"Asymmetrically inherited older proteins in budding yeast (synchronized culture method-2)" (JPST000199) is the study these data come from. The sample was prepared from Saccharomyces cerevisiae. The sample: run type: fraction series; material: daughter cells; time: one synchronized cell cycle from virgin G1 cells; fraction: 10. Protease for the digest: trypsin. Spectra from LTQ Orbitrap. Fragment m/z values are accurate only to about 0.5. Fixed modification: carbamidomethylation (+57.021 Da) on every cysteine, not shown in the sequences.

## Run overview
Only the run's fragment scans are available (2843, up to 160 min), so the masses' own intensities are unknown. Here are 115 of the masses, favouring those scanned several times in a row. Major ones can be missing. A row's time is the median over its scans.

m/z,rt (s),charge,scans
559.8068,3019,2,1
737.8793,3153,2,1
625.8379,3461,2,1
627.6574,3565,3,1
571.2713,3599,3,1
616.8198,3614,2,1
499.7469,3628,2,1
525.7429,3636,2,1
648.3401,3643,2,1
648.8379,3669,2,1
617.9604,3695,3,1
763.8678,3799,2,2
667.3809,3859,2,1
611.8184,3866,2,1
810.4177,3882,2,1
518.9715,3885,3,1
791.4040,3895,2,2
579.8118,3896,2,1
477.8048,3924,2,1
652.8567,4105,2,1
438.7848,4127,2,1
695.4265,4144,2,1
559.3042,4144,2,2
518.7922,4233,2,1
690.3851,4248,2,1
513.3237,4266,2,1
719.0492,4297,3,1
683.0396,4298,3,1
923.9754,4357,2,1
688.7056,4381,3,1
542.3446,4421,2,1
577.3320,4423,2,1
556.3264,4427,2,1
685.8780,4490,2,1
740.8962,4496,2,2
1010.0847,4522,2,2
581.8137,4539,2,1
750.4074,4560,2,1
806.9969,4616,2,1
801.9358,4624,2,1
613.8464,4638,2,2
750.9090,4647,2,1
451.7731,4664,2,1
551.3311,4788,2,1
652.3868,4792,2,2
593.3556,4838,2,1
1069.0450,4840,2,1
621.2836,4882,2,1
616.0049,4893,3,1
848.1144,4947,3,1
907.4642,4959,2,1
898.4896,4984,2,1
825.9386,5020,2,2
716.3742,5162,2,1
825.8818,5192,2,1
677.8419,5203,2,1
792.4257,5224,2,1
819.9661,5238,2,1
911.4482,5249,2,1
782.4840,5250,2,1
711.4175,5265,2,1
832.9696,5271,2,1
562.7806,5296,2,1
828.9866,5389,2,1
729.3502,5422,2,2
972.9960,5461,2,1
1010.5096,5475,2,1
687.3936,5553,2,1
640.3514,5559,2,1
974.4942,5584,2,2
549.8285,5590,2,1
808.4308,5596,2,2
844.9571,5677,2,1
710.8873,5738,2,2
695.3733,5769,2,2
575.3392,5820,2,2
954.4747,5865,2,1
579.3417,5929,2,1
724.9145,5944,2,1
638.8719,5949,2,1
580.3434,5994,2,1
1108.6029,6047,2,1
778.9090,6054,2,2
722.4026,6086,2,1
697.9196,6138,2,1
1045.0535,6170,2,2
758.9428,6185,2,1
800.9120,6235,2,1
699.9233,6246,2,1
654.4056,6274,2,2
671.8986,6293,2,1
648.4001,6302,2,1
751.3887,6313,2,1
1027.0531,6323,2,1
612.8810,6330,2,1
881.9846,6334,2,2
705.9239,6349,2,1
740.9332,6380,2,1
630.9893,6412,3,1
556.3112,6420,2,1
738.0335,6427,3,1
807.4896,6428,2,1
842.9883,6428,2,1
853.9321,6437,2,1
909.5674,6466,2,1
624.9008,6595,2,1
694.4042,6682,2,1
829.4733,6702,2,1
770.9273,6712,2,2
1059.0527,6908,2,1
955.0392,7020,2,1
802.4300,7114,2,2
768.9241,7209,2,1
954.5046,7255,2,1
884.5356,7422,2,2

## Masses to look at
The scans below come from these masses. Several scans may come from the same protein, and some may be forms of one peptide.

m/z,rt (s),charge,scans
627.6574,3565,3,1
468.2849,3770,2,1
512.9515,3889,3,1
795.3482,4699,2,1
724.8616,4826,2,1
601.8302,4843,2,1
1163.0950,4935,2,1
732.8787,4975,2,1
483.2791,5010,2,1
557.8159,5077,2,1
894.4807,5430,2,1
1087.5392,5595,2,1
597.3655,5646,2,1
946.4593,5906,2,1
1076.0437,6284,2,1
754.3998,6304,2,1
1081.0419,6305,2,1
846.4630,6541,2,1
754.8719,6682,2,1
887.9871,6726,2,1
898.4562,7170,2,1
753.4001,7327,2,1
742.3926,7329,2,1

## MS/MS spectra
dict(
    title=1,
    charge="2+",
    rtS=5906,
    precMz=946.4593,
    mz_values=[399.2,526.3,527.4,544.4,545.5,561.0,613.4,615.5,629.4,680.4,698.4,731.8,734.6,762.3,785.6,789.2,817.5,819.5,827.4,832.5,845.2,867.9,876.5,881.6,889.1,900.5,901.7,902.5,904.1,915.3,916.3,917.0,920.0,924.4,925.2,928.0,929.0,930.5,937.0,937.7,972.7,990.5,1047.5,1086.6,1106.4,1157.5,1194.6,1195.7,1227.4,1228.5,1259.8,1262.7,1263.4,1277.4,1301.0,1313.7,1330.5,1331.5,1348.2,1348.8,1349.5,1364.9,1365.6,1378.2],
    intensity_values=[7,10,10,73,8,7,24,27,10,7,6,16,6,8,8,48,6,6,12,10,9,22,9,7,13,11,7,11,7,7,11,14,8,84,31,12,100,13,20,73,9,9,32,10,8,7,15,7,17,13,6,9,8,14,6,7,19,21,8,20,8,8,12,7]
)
Fragment matches: 544.4 (y5), 615.5 (y6), 762.3 (y7), 819.5 (y8), 876.5 (y9), 990.5 (y10), 1047.5 (y11), 1194.6 (y12), 698.4 (b6), 902.5 (b8), 1348.8 (b13), 526.3 (y5-H2O), 527.4 (y5-NH3), 680.4 (b6-H2O), 827.4 (b7-H2O), 1259.8 (b12-H2O), 817.5 (a7), 937.7 (prec-H2O(2+)), 545.5 (y5 M+1), 1195.7 (y12 M+1)
Match: TPEWALFGNGGFAPGNTR 0.99

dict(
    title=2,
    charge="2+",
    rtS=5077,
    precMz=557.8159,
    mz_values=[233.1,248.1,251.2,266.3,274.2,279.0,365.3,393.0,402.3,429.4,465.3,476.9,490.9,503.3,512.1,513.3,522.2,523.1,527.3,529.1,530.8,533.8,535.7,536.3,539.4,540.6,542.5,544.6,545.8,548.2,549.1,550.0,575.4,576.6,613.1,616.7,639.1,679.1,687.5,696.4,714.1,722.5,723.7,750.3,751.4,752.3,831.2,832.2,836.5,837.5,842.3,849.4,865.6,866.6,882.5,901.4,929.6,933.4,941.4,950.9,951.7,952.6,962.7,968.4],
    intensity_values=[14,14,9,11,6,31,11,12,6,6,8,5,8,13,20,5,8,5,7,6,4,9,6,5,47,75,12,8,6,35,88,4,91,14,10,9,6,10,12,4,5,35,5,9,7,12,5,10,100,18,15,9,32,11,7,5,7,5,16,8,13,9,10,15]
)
Fragment matches: 266.3 (y2), 365.3 (y3), 575.4 (y5), 722.5 (y6), 836.5 (y7), 951.7 (y8), 279.0 (b2), 393.0 (b3), 750.3 (b6), 849.4 (b7), 248.1 (y2-H2O), 933.4 (y8-H2O), 522.2 (b4-H2O), 832.2 (b7-NH3), 251.2 (a2), 549.1 (prec-H2O(2+)), 576.6 (y5 M+1), 723.7 (y6 M+1), 837.5 (y7 M+1), 952.6 (y8 M+1)
Match: YDNFPIVLK[+6.0201] 0.99

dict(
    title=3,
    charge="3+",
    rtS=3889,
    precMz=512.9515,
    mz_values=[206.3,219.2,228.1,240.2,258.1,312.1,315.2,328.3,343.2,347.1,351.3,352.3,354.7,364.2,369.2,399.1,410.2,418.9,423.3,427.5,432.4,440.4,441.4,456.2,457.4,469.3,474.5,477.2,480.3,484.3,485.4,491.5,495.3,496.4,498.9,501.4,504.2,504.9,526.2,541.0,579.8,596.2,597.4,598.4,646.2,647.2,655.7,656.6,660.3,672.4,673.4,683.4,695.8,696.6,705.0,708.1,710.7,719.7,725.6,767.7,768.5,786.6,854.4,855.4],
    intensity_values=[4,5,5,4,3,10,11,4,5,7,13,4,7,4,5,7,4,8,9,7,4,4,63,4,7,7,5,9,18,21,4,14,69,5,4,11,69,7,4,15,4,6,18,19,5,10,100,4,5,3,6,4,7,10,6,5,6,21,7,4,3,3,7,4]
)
Fragment matches: 347.1 (y3), 484.3 (y4), 597.4 (y5), 725.6 (y6), 854.4 (y7), 541.0 (y9(2+)), 598.4 (y10(2+)), 655.7 (y11(2+)), 719.7 (y12(2+)), 480.3 (y12(3+)), 228.1 (b2), 457.4 (b4), 683.4 (b6), 485.4 (y4 M+1), 855.4 (y7 M+1)
Match: VKNDLLEQLHAEK 0.99

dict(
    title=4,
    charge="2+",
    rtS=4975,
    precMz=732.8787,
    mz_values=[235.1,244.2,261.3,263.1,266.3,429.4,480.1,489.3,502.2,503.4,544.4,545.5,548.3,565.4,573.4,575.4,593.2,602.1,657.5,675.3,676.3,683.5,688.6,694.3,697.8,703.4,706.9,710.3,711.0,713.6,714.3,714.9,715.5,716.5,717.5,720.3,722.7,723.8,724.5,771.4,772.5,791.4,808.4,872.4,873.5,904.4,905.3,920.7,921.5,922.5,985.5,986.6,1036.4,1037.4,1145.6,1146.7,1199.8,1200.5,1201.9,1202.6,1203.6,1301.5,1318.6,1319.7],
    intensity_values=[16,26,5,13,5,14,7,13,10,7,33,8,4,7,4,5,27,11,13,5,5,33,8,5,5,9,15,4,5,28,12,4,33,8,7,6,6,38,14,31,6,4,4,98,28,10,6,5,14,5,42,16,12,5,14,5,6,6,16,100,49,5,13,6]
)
Fragment matches: 266.3 (y2), 429.4 (y3), 544.4 (y4), 657.5 (y5), 771.4 (y6), 872.4 (y7), 985.5 (y8), 1145.6 (y9), 573.4 (y9(2+)), 1202.6 (y10), 602.1 (y10(2+)), 683.5 (y11(2+)), 263.1 (b2), 480.1 (b4), 593.2 (b5), 694.3 (b6), 808.4 (b7), 921.5 (b8), 1036.4 (b9), 1199.8 (b10), 575.4 (b5-H2O), 676.3 (b6-H2O), 791.4 (b7-NH3), 904.4 (b8-NH3), 235.1 (a2), 565.4 (a5), 723.8 (prec-H2O(2+)), 545.5 (y4 M+1), 772.5 (y6 M+1), 873.5 (y7 M+1), 905.3 (b8-NH3 M+1), 922.5 (b8 M+1), 986.6 (y8 M+1), 1037.4 (b9 M+1), 1146.7 (y9 M+1), 1203.6 (y10 M+1)
Match: VYGCITNIDYLK[+6.0201] 0.99

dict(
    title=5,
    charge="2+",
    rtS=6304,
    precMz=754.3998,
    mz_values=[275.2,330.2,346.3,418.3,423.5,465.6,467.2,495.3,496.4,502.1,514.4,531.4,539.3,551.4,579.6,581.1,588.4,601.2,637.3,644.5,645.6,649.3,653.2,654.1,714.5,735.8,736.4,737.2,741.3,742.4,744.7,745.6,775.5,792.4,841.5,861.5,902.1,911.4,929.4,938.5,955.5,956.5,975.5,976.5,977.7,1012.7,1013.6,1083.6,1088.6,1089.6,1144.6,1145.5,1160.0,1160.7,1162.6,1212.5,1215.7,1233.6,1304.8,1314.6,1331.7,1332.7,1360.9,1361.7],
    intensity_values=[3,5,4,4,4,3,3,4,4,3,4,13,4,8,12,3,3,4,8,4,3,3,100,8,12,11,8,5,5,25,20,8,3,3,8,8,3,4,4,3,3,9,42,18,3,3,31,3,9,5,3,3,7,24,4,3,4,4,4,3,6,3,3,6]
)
Fragment matches: 742.4 (y6), 841.5 (y7), 956.5 (y8), 1013.6 (y9), 1160.7 (y10), 637.3 (y11(2+)), 495.3 (b4), 929.4 (b8), 938.5 (y8-H2O), 330.2 (b3-H2O), 649.3 (b6-H2O), 911.4 (b8-H2O), 467.2 (a4)
Match: FSIFGDVYNLAQK[+6.0201] 0.99

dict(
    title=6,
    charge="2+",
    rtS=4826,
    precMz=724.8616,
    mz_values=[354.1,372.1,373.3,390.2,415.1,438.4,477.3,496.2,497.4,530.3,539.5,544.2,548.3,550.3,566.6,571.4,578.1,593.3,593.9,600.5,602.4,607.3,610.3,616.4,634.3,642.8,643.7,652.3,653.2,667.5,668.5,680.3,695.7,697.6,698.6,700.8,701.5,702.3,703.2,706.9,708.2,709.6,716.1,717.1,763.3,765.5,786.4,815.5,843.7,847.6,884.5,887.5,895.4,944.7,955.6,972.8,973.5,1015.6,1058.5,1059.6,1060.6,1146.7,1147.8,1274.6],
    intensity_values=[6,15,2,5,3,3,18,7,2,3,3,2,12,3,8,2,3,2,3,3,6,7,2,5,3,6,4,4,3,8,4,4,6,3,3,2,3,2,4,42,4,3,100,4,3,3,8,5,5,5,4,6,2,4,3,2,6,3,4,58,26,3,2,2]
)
Fragment matches: 438.4 (y4), 539.5 (y5), 815.5 (y7), 1059.6 (y9), 390.2 (b5), 634.3 (b7), 372.1 (b5-H2O), 616.4 (b7-H2O), 716.1 (prec-H2O(2+)), 373.3 (b5-H2O M+1), 1060.6 (y9 M+1)
Match: SGSGTPFFETSLGR[+6.0201] 0.70

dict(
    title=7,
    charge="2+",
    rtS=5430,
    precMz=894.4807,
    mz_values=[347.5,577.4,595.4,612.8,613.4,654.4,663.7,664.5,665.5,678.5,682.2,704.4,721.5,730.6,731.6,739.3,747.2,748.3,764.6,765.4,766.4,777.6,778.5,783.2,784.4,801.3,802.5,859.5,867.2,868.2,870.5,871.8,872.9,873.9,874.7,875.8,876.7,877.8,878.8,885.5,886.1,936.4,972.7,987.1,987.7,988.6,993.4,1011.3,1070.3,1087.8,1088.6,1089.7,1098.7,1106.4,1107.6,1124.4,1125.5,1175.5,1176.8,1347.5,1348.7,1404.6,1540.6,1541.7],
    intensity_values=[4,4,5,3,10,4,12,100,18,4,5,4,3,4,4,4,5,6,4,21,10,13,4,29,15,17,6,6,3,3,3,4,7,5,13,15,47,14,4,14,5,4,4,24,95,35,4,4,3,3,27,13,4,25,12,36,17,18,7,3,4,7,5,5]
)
Fragment matches: 664.5 (y6), 777.6 (y7), 987.7 (y9), 1088.6 (y10), 1175.5 (y11), 613.4 (b6), 801.3 (b8), 1011.3 (b10), 1124.4 (b11), 595.4 (b6-H2O), 682.2 (b7-H2O), 783.2 (b8-H2O), 993.4 (b10-H2O), 1106.4 (b11-H2O), 885.5 (prec-H2O(2+)), 665.5 (y6 M+1), 778.5 (y7 M+1), 784.4 (b8-H2O M+1), 802.5 (b8 M+1), 988.6 (y9 M+1), 1089.7 (y10 M+1), 1107.6 (b11-H2O M+1), 1125.5 (b11 M+1)
Match: YGYGGDSTPIIPTLVTK[+6.0201] 0.99

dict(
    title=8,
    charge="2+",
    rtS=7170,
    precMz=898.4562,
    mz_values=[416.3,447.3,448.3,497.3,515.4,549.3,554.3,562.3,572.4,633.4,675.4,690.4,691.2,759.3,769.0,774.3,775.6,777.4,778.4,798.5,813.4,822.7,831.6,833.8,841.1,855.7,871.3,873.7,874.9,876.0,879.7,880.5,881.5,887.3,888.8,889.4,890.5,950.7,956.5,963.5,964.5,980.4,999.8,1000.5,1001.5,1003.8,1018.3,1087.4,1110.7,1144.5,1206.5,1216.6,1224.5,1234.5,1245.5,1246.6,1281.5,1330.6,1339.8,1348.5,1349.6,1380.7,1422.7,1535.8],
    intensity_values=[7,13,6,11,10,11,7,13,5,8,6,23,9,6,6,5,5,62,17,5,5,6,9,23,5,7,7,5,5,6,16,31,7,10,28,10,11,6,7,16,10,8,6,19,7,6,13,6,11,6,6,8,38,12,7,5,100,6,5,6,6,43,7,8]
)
Fragment matches: 562.3 (y5), 675.4 (y6), 980.4 (y9), 1224.5 (y11), 1281.5 (y12), 1380.7 (y13), 769.0 (y15(2+)), 841.1 (y17(2+)), 416.3 (b5), 515.4 (b6), 572.4 (b7), 1234.5 (b13), 1422.7 (b15), 1535.8 (b16), 963.5 (y9-NH3), 497.3 (b6-H2O), 554.3 (b7-H2O), 956.5 (b11-H2O), 1216.6 (b13-H2O), 889.4 (prec-H2O(2+)), 964.5 (y9-NH3 M+1)
Match: DGSGVVGPFGTFIGMINK 0.99

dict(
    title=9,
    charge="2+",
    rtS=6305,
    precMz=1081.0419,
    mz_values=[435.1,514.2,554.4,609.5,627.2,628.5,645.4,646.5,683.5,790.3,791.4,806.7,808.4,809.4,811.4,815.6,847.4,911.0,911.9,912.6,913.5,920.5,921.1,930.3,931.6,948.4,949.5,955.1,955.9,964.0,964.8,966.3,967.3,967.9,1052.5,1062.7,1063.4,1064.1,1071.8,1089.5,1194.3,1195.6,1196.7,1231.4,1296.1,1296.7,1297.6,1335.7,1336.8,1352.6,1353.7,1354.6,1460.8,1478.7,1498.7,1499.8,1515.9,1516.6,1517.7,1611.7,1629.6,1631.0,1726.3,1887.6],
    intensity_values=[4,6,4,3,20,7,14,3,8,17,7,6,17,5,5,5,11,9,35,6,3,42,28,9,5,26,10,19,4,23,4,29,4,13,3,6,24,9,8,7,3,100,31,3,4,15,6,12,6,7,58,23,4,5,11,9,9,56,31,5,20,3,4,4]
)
Fragment matches: 554.4 (y4), 683.5 (y5), 811.4 (y6), 912.6 (y7), 1195.6 (y9), 1296.7 (y10), 1353.7 (y11), 1516.6 (y12), 1629.6 (y13), 815.6 (y13(2+)), 920.5 (y15(2+)), 964.0 (y16(2+)), 645.4 (b6), 808.4 (b7), 966.3 (b9), 1063.4 (b10), 1478.7 (b13), 1335.7 (y11-H2O), 1498.7 (y12-H2O), 1611.7 (y13-H2O), 955.1 (y16-H2O(2+)), 514.2 (b5-H2O), 627.2 (b6-H2O), 790.3 (b7-H2O), 847.4 (b8-H2O), 948.4 (b9-H2O), 1231.4 (b11-H2O), 1460.8 (b13-H2O), 646.5 (b6 M+1), 791.4 (b7-H2O M+1), 809.4 (b7 M+1), 913.5 (y7 M+1), 949.5 (b9-H2O M+1), 967.3 (b9 M+1), 1196.7 (y9 M+1), 1297.6 (y10 M+1), 1336.8 (y11-H2O M+1), 1354.6 (y11 M+1), 1499.8 (y12-H2O M+1), 1517.7 (y12 M+1)
Match: SFSPIIYGTPWTQELCQK[+6.0201] 0.99

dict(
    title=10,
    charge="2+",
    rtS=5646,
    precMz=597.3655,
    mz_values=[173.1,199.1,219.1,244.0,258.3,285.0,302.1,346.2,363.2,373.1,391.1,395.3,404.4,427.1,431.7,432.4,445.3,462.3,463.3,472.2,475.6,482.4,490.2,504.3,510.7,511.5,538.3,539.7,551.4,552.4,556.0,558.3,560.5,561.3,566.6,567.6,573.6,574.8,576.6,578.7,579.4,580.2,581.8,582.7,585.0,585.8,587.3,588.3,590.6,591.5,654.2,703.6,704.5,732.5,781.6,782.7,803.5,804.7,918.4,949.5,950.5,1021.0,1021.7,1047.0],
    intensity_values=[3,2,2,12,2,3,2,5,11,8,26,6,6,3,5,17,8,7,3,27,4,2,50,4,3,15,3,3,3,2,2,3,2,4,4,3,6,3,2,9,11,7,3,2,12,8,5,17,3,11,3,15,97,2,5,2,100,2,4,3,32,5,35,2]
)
Fragment matches: 395.3 (y3), 591.5 (y5), 704.5 (y6), 803.5 (y7), 950.5 (y8), 1021.7 (y9), 511.5 (y9(2+)), 173.1 (b2), 244.0 (b3), 391.1 (b4), 490.2 (b5), 373.1 (b4-H2O), 472.2 (b5-H2O), 781.6 (b8-H2O), 363.2 (a4), 462.3 (a5), 588.3 (prec-H2O(2+)), 782.7 (b8-H2O M+1)
Match: TAAFVIPVLEK[+6.0201] 0.99

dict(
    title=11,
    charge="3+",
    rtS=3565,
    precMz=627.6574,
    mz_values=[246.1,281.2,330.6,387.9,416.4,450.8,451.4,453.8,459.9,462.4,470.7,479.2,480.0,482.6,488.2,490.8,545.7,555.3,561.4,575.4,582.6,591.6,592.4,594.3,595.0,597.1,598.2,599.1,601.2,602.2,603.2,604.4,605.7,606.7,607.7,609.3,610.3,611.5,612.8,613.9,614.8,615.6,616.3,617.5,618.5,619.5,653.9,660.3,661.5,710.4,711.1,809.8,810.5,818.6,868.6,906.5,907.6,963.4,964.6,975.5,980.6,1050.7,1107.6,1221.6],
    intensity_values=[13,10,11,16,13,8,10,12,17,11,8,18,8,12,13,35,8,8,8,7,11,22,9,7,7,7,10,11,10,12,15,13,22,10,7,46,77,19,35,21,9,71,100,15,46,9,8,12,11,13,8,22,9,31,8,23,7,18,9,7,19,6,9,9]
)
Fragment matches: 906.5 (y8), 453.8 (y8(2+)), 963.4 (y9), 482.6 (y9(2+)), 1050.7 (y10), 1107.6 (y11), 1221.6 (y12), 611.5 (y12(2+)), 561.4 (b5), 281.2 (b5(2+)), 660.3 (b6), 330.6 (b6(2+)), 387.9 (b7(2+)), 416.4 (b8(2+)), 459.9 (b9(2+)), 975.5 (b10), 488.2 (b10(2+)), 594.3 (b12(2+)), 450.8 (b9-H2O(2+)), 479.2 (b10-H2O(2+)), 907.6 (y8 M+1)
Match: HSHQAVNGSGPDLITDVK[+6.0201] 0.90

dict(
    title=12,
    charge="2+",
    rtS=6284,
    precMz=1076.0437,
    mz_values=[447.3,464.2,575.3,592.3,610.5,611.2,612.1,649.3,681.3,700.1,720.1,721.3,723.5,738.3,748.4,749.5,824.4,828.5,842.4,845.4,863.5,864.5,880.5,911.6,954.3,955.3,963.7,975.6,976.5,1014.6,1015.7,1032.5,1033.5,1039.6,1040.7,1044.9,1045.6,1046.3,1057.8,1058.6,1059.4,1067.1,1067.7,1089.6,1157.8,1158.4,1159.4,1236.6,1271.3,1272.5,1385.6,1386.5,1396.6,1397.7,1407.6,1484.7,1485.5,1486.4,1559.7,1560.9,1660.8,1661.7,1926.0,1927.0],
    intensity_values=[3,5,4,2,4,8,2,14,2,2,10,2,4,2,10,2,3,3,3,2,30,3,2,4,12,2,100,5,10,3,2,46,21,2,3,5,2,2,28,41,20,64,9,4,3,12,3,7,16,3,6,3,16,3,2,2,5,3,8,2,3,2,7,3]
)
Fragment matches: 649.3 (y6), 748.4 (y7), 863.5 (y8), 976.5 (y9), 1089.6 (y10), 1236.6 (y11), 1396.6 (y12), 1559.7 (y13), 1660.8 (y14), 1926.0 (y17), 963.7 (y17(2+)), 592.3 (b6), 845.4 (y8-H2O), 954.3 (y17-H2O(2+)), 575.3 (b6-NH3), 738.3 (b7-NH3), 1045.6 (b9-NH3), 1158.4 (b10-NH3), 1385.6 (b12-H2O), 1484.7 (b13-H2O), 1067.1 (prec-H2O(2+)), 1067.7 (prec-NH3(2+)), 749.5 (y7 M+1), 864.5 (y8 M+1), 1159.4 (b10-NH3 M+1), 1386.5 (b12-H2O M+1), 1397.7 (y12 M+1), 1560.9 (y13 M+1), 1661.7 (y14 M+1), 1927.0 (y17 M+1)
Match: QPPPATYCFLIDVSQSSIK 0.99

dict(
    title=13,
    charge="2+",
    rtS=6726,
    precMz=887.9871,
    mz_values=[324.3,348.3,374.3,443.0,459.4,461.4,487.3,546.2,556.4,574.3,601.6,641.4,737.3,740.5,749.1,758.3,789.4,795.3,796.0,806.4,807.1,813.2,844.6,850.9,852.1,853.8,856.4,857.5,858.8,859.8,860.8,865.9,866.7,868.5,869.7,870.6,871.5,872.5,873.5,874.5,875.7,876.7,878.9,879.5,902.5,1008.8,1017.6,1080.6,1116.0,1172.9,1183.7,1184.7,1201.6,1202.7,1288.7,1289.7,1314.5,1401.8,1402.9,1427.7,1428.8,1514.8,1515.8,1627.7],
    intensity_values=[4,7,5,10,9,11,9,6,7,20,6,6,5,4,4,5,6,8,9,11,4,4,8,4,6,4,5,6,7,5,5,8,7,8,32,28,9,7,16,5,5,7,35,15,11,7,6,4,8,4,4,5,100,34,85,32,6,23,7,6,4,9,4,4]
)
Fragment matches: 461.4 (y4), 789.4 (y7), 902.5 (y8), 1017.6 (y9), 1288.7 (y12), 1401.8 (y13), 806.4 (y15(2+)), 374.3 (b3), 487.3 (b4), 873.5 (b8), 1427.7 (b13), 443.0 (y8-H2O(2+)), 740.5 (b7-H2O), 856.4 (b8-NH3), 459.4 (a4), 546.2 (a5), 574.3 (b5 or y5), 1201.6 (y11 or b11), 1514.8 (y14 or b14), 878.9 (prec-H2O(2+)), 874.5 (b8 M+1), 1289.7 (y12 M+1), 1402.9 (y13 M+1), 1428.8 (b13 M+1)
Match: YPLLSPSDLSQILSNK 0.99

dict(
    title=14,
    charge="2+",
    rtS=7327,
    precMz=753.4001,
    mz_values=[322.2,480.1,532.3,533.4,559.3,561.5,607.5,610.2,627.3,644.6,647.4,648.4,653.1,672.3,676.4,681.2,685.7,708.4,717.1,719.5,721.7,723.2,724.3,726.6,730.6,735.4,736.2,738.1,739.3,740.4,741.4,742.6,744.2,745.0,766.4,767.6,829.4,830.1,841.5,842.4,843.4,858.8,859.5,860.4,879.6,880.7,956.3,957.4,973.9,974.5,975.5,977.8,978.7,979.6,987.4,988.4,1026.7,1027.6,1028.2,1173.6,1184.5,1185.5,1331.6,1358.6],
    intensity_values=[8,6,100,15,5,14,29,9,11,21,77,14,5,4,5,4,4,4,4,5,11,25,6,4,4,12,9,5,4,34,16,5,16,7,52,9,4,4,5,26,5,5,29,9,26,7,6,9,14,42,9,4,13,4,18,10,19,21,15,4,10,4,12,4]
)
Fragment matches: 766.4 (y6), 879.6 (y7), 1026.7 (y8), 1173.6 (y9), 644.6 (y10(2+)), 480.1 (b4), 627.3 (b5), 740.4 (b6), 610.2 (b5-NH3), 723.2 (b6-NH3), 744.2 (prec-H2O(2+)), 724.3 (b6-NH3 M+1), 741.4 (b6 M+1), 767.6 (y6 M+1), 880.7 (y7 M+1)
Match: AFNM[+15.9949]FILDPIFR[+6.0201] 0.99

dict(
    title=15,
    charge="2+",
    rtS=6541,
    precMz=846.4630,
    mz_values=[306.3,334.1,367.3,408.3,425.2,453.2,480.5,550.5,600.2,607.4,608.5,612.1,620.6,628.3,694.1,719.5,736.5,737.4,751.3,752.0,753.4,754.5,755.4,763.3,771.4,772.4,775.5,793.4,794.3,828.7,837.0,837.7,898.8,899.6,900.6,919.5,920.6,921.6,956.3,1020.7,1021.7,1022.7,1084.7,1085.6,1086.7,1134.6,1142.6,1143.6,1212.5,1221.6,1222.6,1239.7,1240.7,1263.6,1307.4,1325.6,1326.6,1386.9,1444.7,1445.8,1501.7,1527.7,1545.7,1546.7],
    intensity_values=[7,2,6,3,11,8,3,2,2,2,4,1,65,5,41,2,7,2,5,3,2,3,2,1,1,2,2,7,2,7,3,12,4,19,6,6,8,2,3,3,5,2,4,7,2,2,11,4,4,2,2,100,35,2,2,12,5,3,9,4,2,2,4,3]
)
Fragment matches: nothing assigned
Match: no confident match

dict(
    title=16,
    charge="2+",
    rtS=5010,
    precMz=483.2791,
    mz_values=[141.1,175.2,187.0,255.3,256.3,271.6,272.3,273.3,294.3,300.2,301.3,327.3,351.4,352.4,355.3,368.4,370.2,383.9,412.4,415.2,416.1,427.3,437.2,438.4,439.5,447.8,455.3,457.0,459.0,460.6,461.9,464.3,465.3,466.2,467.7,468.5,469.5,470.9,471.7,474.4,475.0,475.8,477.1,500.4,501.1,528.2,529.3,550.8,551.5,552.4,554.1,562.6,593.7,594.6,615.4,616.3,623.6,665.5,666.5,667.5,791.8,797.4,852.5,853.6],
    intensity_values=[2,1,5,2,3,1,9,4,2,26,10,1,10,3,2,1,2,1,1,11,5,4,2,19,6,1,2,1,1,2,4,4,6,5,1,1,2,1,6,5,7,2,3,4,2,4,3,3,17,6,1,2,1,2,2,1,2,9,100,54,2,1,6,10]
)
Fragment matches: 351.4 (y3), 438.4 (y4), 551.5 (y5), 666.5 (y6), 852.5 (y7), 300.2 (b2), 415.2 (b3), 528.2 (b4), 272.3 (a2), 500.4 (a4), 474.4 (prec-H2O(2+)), 352.4 (y3 M+1), 439.5 (y4 M+1), 552.4 (y5 M+1), 667.5 (y6 M+1)
Match: IWDISGLR[+6.0201] 0.99

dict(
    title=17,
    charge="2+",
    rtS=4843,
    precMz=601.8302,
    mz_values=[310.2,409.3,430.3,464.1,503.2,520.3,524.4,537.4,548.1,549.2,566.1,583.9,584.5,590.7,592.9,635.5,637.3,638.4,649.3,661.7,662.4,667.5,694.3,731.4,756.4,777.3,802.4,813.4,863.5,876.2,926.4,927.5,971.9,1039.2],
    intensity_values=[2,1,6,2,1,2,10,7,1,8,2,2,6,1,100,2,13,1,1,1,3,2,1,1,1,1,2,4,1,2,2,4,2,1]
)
Fragment matches: 549.2 (y10-H2O(2+)), 592.9 (prec-H2O(2+))
Match: SALEACVAILR 0.60

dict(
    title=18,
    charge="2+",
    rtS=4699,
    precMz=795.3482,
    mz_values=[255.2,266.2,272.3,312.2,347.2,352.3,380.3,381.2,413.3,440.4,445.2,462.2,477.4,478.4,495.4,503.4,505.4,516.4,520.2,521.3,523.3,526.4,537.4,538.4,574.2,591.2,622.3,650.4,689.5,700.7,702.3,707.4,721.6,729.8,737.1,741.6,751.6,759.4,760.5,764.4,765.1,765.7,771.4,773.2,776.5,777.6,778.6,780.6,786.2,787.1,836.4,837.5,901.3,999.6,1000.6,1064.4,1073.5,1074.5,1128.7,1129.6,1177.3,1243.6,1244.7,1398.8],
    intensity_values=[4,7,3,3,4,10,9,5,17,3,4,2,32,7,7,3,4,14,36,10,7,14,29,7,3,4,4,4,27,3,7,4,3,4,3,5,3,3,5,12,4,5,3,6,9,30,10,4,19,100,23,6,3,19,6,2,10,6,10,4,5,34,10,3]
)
Fragment matches: 312.2 (y2), 413.3 (y3), 526.4 (y4), 689.5 (y5), 836.4 (y6), 999.6 (y7), 1128.7 (y8), 1243.6 (y9), 622.3 (y9(2+)), 347.2 (b2), 462.2 (b3), 591.2 (b4), 901.3 (b6), 1064.4 (b7), 445.2 (b3-NH3), 574.2 (b4-NH3), 786.2 (prec-H2O(2+)), 837.5 (y6 M+1), 1000.6 (y7 M+1), 1129.6 (y8 M+1), 1244.7 (y9 M+1)
Match: WCDEYFYITHR 0.99

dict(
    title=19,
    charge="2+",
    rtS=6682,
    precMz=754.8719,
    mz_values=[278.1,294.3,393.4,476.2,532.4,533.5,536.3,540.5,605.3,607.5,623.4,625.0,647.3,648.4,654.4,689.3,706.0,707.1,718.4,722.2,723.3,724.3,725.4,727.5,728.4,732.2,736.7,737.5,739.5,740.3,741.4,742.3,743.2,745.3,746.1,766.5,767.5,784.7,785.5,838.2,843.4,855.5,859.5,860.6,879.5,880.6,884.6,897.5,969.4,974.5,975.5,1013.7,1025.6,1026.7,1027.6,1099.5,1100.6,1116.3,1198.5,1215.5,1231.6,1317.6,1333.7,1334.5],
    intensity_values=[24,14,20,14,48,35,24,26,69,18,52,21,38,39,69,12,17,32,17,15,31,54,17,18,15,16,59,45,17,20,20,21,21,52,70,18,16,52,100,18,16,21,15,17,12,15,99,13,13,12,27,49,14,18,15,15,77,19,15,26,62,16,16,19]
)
Fragment matches: 294.3 (y2), 393.4 (y3), 540.5 (y4), 654.4 (y5), 785.5 (y6), 884.6 (y7), 1013.7 (y8), 1100.6 (y9), 1231.6 (y10), 278.1 (b2), 724.3 (b6), 855.5 (b7), 969.4 (b8), 1116.3 (b9), 1215.5 (b10), 838.2 (b7-NH3), 1099.5 (b9-NH3), 1198.5 (b10-NH3), 746.1 (prec-H2O(2+)), 725.4 (b6 M+1)
Match: YNMSEVMNFVLR[+6.0201] 0.99

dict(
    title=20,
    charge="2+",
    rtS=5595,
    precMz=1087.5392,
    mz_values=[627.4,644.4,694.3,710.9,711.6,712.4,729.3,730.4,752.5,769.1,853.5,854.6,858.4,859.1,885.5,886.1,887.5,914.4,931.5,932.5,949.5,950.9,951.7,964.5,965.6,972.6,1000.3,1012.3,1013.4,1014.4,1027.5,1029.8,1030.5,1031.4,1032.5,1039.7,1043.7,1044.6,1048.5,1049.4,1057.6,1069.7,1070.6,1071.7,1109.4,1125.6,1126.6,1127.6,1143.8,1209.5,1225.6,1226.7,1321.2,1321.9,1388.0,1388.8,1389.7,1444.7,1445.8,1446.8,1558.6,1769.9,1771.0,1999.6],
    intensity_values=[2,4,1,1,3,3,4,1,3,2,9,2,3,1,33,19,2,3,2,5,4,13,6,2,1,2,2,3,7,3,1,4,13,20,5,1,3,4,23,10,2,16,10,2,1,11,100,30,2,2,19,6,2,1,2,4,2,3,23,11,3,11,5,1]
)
Fragment matches: 644.4 (y5), 972.6 (y8), 1126.6 (y10), 1225.6 (y11), 1445.8 (y13), 1769.9 (y16), 885.5 (y16(2+)), 950.9 (y17(2+)), 729.3 (b7), 949.5 (b9), 1048.5 (b10), 712.4 (b7-NH3), 931.5 (b9-H2O), 932.5 (b9-NH3), 1030.5 (b10-H2O), 1031.4 (b10-NH3), 730.4 (b7 M+1), 1032.5 (b10-NH3 M+1), 1049.4 (b10 M+1), 1226.7 (y11 M+1), 1446.8 (y13 M+1), 1771.0 (y16 M+1)
Match: SSVMPNIGYVPGLTNNEYGR[+6.0201] 0.99

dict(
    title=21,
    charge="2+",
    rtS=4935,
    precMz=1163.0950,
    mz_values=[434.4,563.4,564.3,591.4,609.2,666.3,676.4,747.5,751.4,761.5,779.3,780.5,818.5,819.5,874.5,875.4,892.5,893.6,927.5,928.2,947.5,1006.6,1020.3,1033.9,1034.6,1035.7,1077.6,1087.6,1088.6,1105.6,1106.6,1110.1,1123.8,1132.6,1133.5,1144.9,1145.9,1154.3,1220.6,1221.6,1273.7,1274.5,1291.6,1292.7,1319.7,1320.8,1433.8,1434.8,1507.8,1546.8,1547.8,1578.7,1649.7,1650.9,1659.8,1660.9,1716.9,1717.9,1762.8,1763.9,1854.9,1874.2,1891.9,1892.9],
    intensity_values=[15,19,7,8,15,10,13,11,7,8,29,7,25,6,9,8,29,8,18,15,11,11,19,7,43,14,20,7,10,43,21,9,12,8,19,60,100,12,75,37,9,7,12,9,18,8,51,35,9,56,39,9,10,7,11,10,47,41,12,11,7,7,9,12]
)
Fragment matches: 434.4 (y4), 563.4 (y5), 676.4 (y6), 747.5 (y7), 818.5 (y8), 947.5 (y9), 1034.6 (y10), 1133.5 (y11), 1220.6 (y12), 1319.7 (y13), 1433.8 (y14), 1546.8 (y15), 1659.8 (y16), 1716.9 (y17), 927.5 (y18(2+)), 1020.3 (y21(2+)), 609.2 (b7), 666.3 (b8), 779.3 (b9), 892.5 (b10), 1006.6 (b11), 1105.6 (b12), 1291.6 (b14), 1507.8 (b16), 1578.7 (b17), 1649.7 (b18), 1762.8 (b19), 1891.9 (b20), 591.4 (b7-H2O), 761.5 (b9-H2O), 874.5 (b10-H2O), 1087.6 (b12-H2O), 1088.6 (b12-NH3), 1273.7 (b14-H2O), 1874.2 (b20-H2O), 751.4 (a9), 1154.3 (prec-H2O(2+)), 564.3 (y5 M+1), 780.5 (b9 M+1), 819.5 (y8 M+1), 893.6 (b10 M+1), 1035.7 (y10 M+1), 1106.6 (b12 M+1), 1221.6 (y12 M+1), 1292.7 (b14 M+1), 1320.8 (y13 M+1), 1434.8 (y14 M+1), 1547.8 (y15 M+1), 1650.9 (b18 M+1), 1660.9 (y16 M+1), 1717.9 (y17 M+1), 1763.9 (b19 M+1), 1892.9 (b20 M+1)
Match: ATNGGAHGIINVSVSEAAIEASTR 0.99

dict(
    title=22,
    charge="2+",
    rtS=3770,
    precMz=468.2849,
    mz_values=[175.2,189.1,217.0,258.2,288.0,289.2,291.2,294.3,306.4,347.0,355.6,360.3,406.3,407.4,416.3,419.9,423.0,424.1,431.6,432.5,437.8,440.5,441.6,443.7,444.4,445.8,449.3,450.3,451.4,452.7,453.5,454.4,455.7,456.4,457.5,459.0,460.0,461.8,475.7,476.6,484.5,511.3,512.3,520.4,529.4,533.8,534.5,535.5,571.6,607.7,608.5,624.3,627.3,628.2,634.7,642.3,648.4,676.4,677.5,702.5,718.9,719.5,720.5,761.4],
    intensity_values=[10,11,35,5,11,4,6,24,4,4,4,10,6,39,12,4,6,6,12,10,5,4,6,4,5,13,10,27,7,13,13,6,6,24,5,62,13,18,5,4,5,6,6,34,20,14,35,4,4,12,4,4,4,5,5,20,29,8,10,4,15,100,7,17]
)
Fragment matches: 294.3 (y2), 407.4 (y3), 520.4 (y4), 648.4 (y5), 719.5 (y6), 360.3 (y6(2+)), 217.0 (b2), 288.0 (b3), 416.3 (b4), 529.4 (b5), 642.3 (b6), 702.5 (y6-NH3), 511.3 (b5-H2O), 512.3 (b5-NH3), 624.3 (b6-H2O), 189.1 (a2), 459.0 (prec-H2O(2+)), 720.5 (y6 M+1)
Match: SEAQIILR[+6.0201] 0.99

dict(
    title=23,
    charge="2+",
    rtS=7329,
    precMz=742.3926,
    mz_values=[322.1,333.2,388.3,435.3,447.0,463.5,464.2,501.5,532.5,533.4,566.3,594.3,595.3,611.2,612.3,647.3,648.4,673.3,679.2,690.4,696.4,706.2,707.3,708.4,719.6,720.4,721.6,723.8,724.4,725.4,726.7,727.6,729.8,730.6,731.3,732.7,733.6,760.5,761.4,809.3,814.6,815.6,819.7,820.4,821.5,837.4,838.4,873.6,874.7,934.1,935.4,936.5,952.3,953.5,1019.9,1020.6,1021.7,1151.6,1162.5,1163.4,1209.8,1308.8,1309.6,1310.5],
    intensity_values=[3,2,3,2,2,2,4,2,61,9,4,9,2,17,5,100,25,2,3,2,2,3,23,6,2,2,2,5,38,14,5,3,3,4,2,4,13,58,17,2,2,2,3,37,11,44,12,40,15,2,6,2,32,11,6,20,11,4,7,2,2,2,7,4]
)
Fragment matches: 322.1 (y2), 435.3 (y3), 532.5 (y4), 647.3 (y5), 760.5 (y6), 873.6 (y7), 1020.6 (y8), 1151.6 (y9), 333.2 (b3), 464.2 (b4), 611.2 (b5), 724.4 (b6), 837.4 (b7), 952.3 (b8), 1162.5 (b10), 1309.6 (b11), 594.3 (b5-NH3), 706.2 (b6-H2O), 820.4 (b7-NH3), 935.4 (b8-NH3), 696.4 (a6), 707.3 (b6-NH3 or y11(2+)), 733.6 (prec-H2O(2+)), 533.4 (y4 M+1), 595.3 (b5-NH3 M+1), 612.3 (b5 M+1), 648.4 (y5 M+1), 725.4 (b6 M+1), 761.4 (y6 M+1), 821.5 (b7-NH3 M+1), 838.4 (b7 M+1), 874.7 (y7 M+1), 936.5 (b8-NH3 M+1), 953.5 (b8 M+1), 1021.7 (y8 M+1), 1163.4 (b10 M+1), 1310.5 (b11 M+1)
Match: AFNMFILDPIFR 0.99

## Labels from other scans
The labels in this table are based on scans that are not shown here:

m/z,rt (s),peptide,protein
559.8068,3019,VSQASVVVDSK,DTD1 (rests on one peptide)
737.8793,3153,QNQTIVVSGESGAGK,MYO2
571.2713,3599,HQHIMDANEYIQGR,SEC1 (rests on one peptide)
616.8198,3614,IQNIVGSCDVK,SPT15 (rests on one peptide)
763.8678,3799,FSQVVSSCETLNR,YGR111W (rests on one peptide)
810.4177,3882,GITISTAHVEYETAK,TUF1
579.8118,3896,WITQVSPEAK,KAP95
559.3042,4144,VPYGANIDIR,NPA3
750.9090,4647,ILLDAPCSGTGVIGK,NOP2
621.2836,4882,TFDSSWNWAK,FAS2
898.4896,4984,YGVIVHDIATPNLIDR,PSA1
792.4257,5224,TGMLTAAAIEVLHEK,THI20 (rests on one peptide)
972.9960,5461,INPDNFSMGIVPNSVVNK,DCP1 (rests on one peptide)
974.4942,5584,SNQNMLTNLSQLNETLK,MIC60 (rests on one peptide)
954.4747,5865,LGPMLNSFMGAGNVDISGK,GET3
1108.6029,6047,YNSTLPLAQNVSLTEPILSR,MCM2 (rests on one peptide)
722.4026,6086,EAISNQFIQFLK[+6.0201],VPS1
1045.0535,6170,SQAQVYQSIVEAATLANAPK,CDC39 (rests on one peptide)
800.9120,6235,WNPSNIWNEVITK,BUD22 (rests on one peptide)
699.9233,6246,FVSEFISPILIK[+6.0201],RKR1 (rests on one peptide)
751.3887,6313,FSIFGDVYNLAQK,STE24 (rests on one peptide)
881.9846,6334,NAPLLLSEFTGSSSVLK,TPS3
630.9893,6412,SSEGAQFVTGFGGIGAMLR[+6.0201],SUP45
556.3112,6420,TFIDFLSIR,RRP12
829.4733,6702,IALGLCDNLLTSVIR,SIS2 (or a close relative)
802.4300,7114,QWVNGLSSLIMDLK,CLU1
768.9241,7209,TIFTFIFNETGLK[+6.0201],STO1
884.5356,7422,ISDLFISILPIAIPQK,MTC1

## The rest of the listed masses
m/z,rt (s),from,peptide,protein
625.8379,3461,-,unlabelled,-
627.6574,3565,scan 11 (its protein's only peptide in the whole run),HSHQAVNGSGPDLITDVK[+6.0201],MRD1 (rests on one peptide)
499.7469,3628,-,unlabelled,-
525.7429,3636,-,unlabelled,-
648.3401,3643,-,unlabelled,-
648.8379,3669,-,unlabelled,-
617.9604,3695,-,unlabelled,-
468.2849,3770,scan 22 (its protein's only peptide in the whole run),SEAQIILR[+6.0201],YDL124W (rests on one peptide)
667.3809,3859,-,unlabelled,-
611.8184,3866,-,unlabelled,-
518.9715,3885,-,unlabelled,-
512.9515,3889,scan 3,VKNDLLEQLHAEK,RKI1
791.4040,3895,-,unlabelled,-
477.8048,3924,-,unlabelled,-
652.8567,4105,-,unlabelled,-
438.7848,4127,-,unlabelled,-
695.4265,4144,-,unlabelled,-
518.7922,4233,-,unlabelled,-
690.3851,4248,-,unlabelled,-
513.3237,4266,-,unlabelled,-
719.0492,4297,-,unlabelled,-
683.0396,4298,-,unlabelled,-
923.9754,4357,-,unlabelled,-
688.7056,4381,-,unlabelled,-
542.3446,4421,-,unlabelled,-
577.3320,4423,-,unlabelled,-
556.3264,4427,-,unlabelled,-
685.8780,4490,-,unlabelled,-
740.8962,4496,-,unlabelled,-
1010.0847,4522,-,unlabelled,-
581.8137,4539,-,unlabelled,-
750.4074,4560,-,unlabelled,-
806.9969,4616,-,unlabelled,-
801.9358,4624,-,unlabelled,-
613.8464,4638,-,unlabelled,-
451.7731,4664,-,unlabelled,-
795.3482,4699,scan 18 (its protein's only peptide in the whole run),WCDEYFYITHR,HEM13 (rests on one peptide)
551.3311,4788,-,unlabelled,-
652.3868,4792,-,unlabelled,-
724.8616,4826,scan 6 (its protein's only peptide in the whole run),SGSGTPFFETSLGR[+6.0201] (uncertain),"IOC2, if the peptide is right (rests on one peptide)"
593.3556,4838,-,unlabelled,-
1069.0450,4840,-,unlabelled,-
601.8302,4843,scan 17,SALEACVAILR (uncertain),"TCP1, if the peptide is right"
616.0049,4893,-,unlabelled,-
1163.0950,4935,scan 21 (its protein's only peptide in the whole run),ATNGGAHGIINVSVSEAAIEASTR,ADH2 (rests on one peptide)
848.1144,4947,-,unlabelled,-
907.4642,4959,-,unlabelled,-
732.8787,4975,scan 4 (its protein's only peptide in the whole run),VYGCITNIDYLK[+6.0201],"DUR1,2 (rests on one peptide)"
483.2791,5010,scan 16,IWDISGLR[+6.0201],COP1
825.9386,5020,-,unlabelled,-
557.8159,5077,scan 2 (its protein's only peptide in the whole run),YDNFPIVLK[+6.0201],YPS1 (rests on one peptide)
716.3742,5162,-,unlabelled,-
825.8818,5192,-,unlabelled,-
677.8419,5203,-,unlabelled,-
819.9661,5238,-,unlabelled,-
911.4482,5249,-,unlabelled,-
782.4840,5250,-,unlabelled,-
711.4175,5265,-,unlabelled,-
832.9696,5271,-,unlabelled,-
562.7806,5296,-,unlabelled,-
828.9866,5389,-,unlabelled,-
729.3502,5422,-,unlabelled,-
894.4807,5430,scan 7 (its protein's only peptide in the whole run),YGYGGDSTPIIPTLVTK[+6.0201],YMR124W (rests on one peptide)
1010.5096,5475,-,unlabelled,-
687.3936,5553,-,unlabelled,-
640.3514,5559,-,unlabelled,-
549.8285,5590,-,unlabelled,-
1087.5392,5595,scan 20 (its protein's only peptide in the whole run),SSVMPNIGYVPGLTNNEYGR[+6.0201],PAM1 (rests on one peptide)
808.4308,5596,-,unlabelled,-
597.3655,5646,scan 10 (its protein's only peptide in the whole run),TAAFVIPVLEK[+6.0201],SPB4 (rests on one peptide)
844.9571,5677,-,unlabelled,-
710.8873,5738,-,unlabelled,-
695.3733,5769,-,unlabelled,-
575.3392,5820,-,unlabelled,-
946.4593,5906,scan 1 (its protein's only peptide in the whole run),TPEWALFGNGGFAPGNTR,TYW1 (rests on one peptide)
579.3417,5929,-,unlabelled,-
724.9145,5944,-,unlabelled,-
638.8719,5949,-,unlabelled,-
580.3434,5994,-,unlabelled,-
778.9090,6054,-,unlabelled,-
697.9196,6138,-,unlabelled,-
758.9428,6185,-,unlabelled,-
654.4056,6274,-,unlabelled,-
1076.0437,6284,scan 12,QPPPATYCFLIDVSQSSIK,SEC24
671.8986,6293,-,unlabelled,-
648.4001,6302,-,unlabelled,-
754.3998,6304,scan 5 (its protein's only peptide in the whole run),FSIFGDVYNLAQK[+6.0201],STE24 (rests on one peptide)
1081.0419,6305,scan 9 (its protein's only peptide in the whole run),SFSPIIYGTPWTQELCQK[+6.0201],PMT1 (rests on one peptide)
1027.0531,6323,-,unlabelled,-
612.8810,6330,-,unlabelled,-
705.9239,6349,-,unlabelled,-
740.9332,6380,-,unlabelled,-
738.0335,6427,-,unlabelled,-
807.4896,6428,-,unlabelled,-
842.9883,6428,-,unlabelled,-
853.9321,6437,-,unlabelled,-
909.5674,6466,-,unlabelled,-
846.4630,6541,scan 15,unlabelled,-
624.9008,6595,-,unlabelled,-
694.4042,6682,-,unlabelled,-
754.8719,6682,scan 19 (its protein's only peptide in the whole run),YNMSEVMNFVLR[+6.0201],KAP122 (rests on one peptide)
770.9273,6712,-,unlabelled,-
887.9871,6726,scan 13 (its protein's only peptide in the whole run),YPLLSPSDLSQILSNK,BUD3 (rests on one peptide)
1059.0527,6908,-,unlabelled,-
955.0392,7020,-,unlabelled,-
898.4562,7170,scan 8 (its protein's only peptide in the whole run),DGSGVVGPFGTFIGMINK,FAR1 (rests on one peptide)
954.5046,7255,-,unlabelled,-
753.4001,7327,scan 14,AFNM[+15.9949]FILDPIFR[+6.0201],EFT1
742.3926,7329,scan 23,AFNMFILDPIFR,EFT1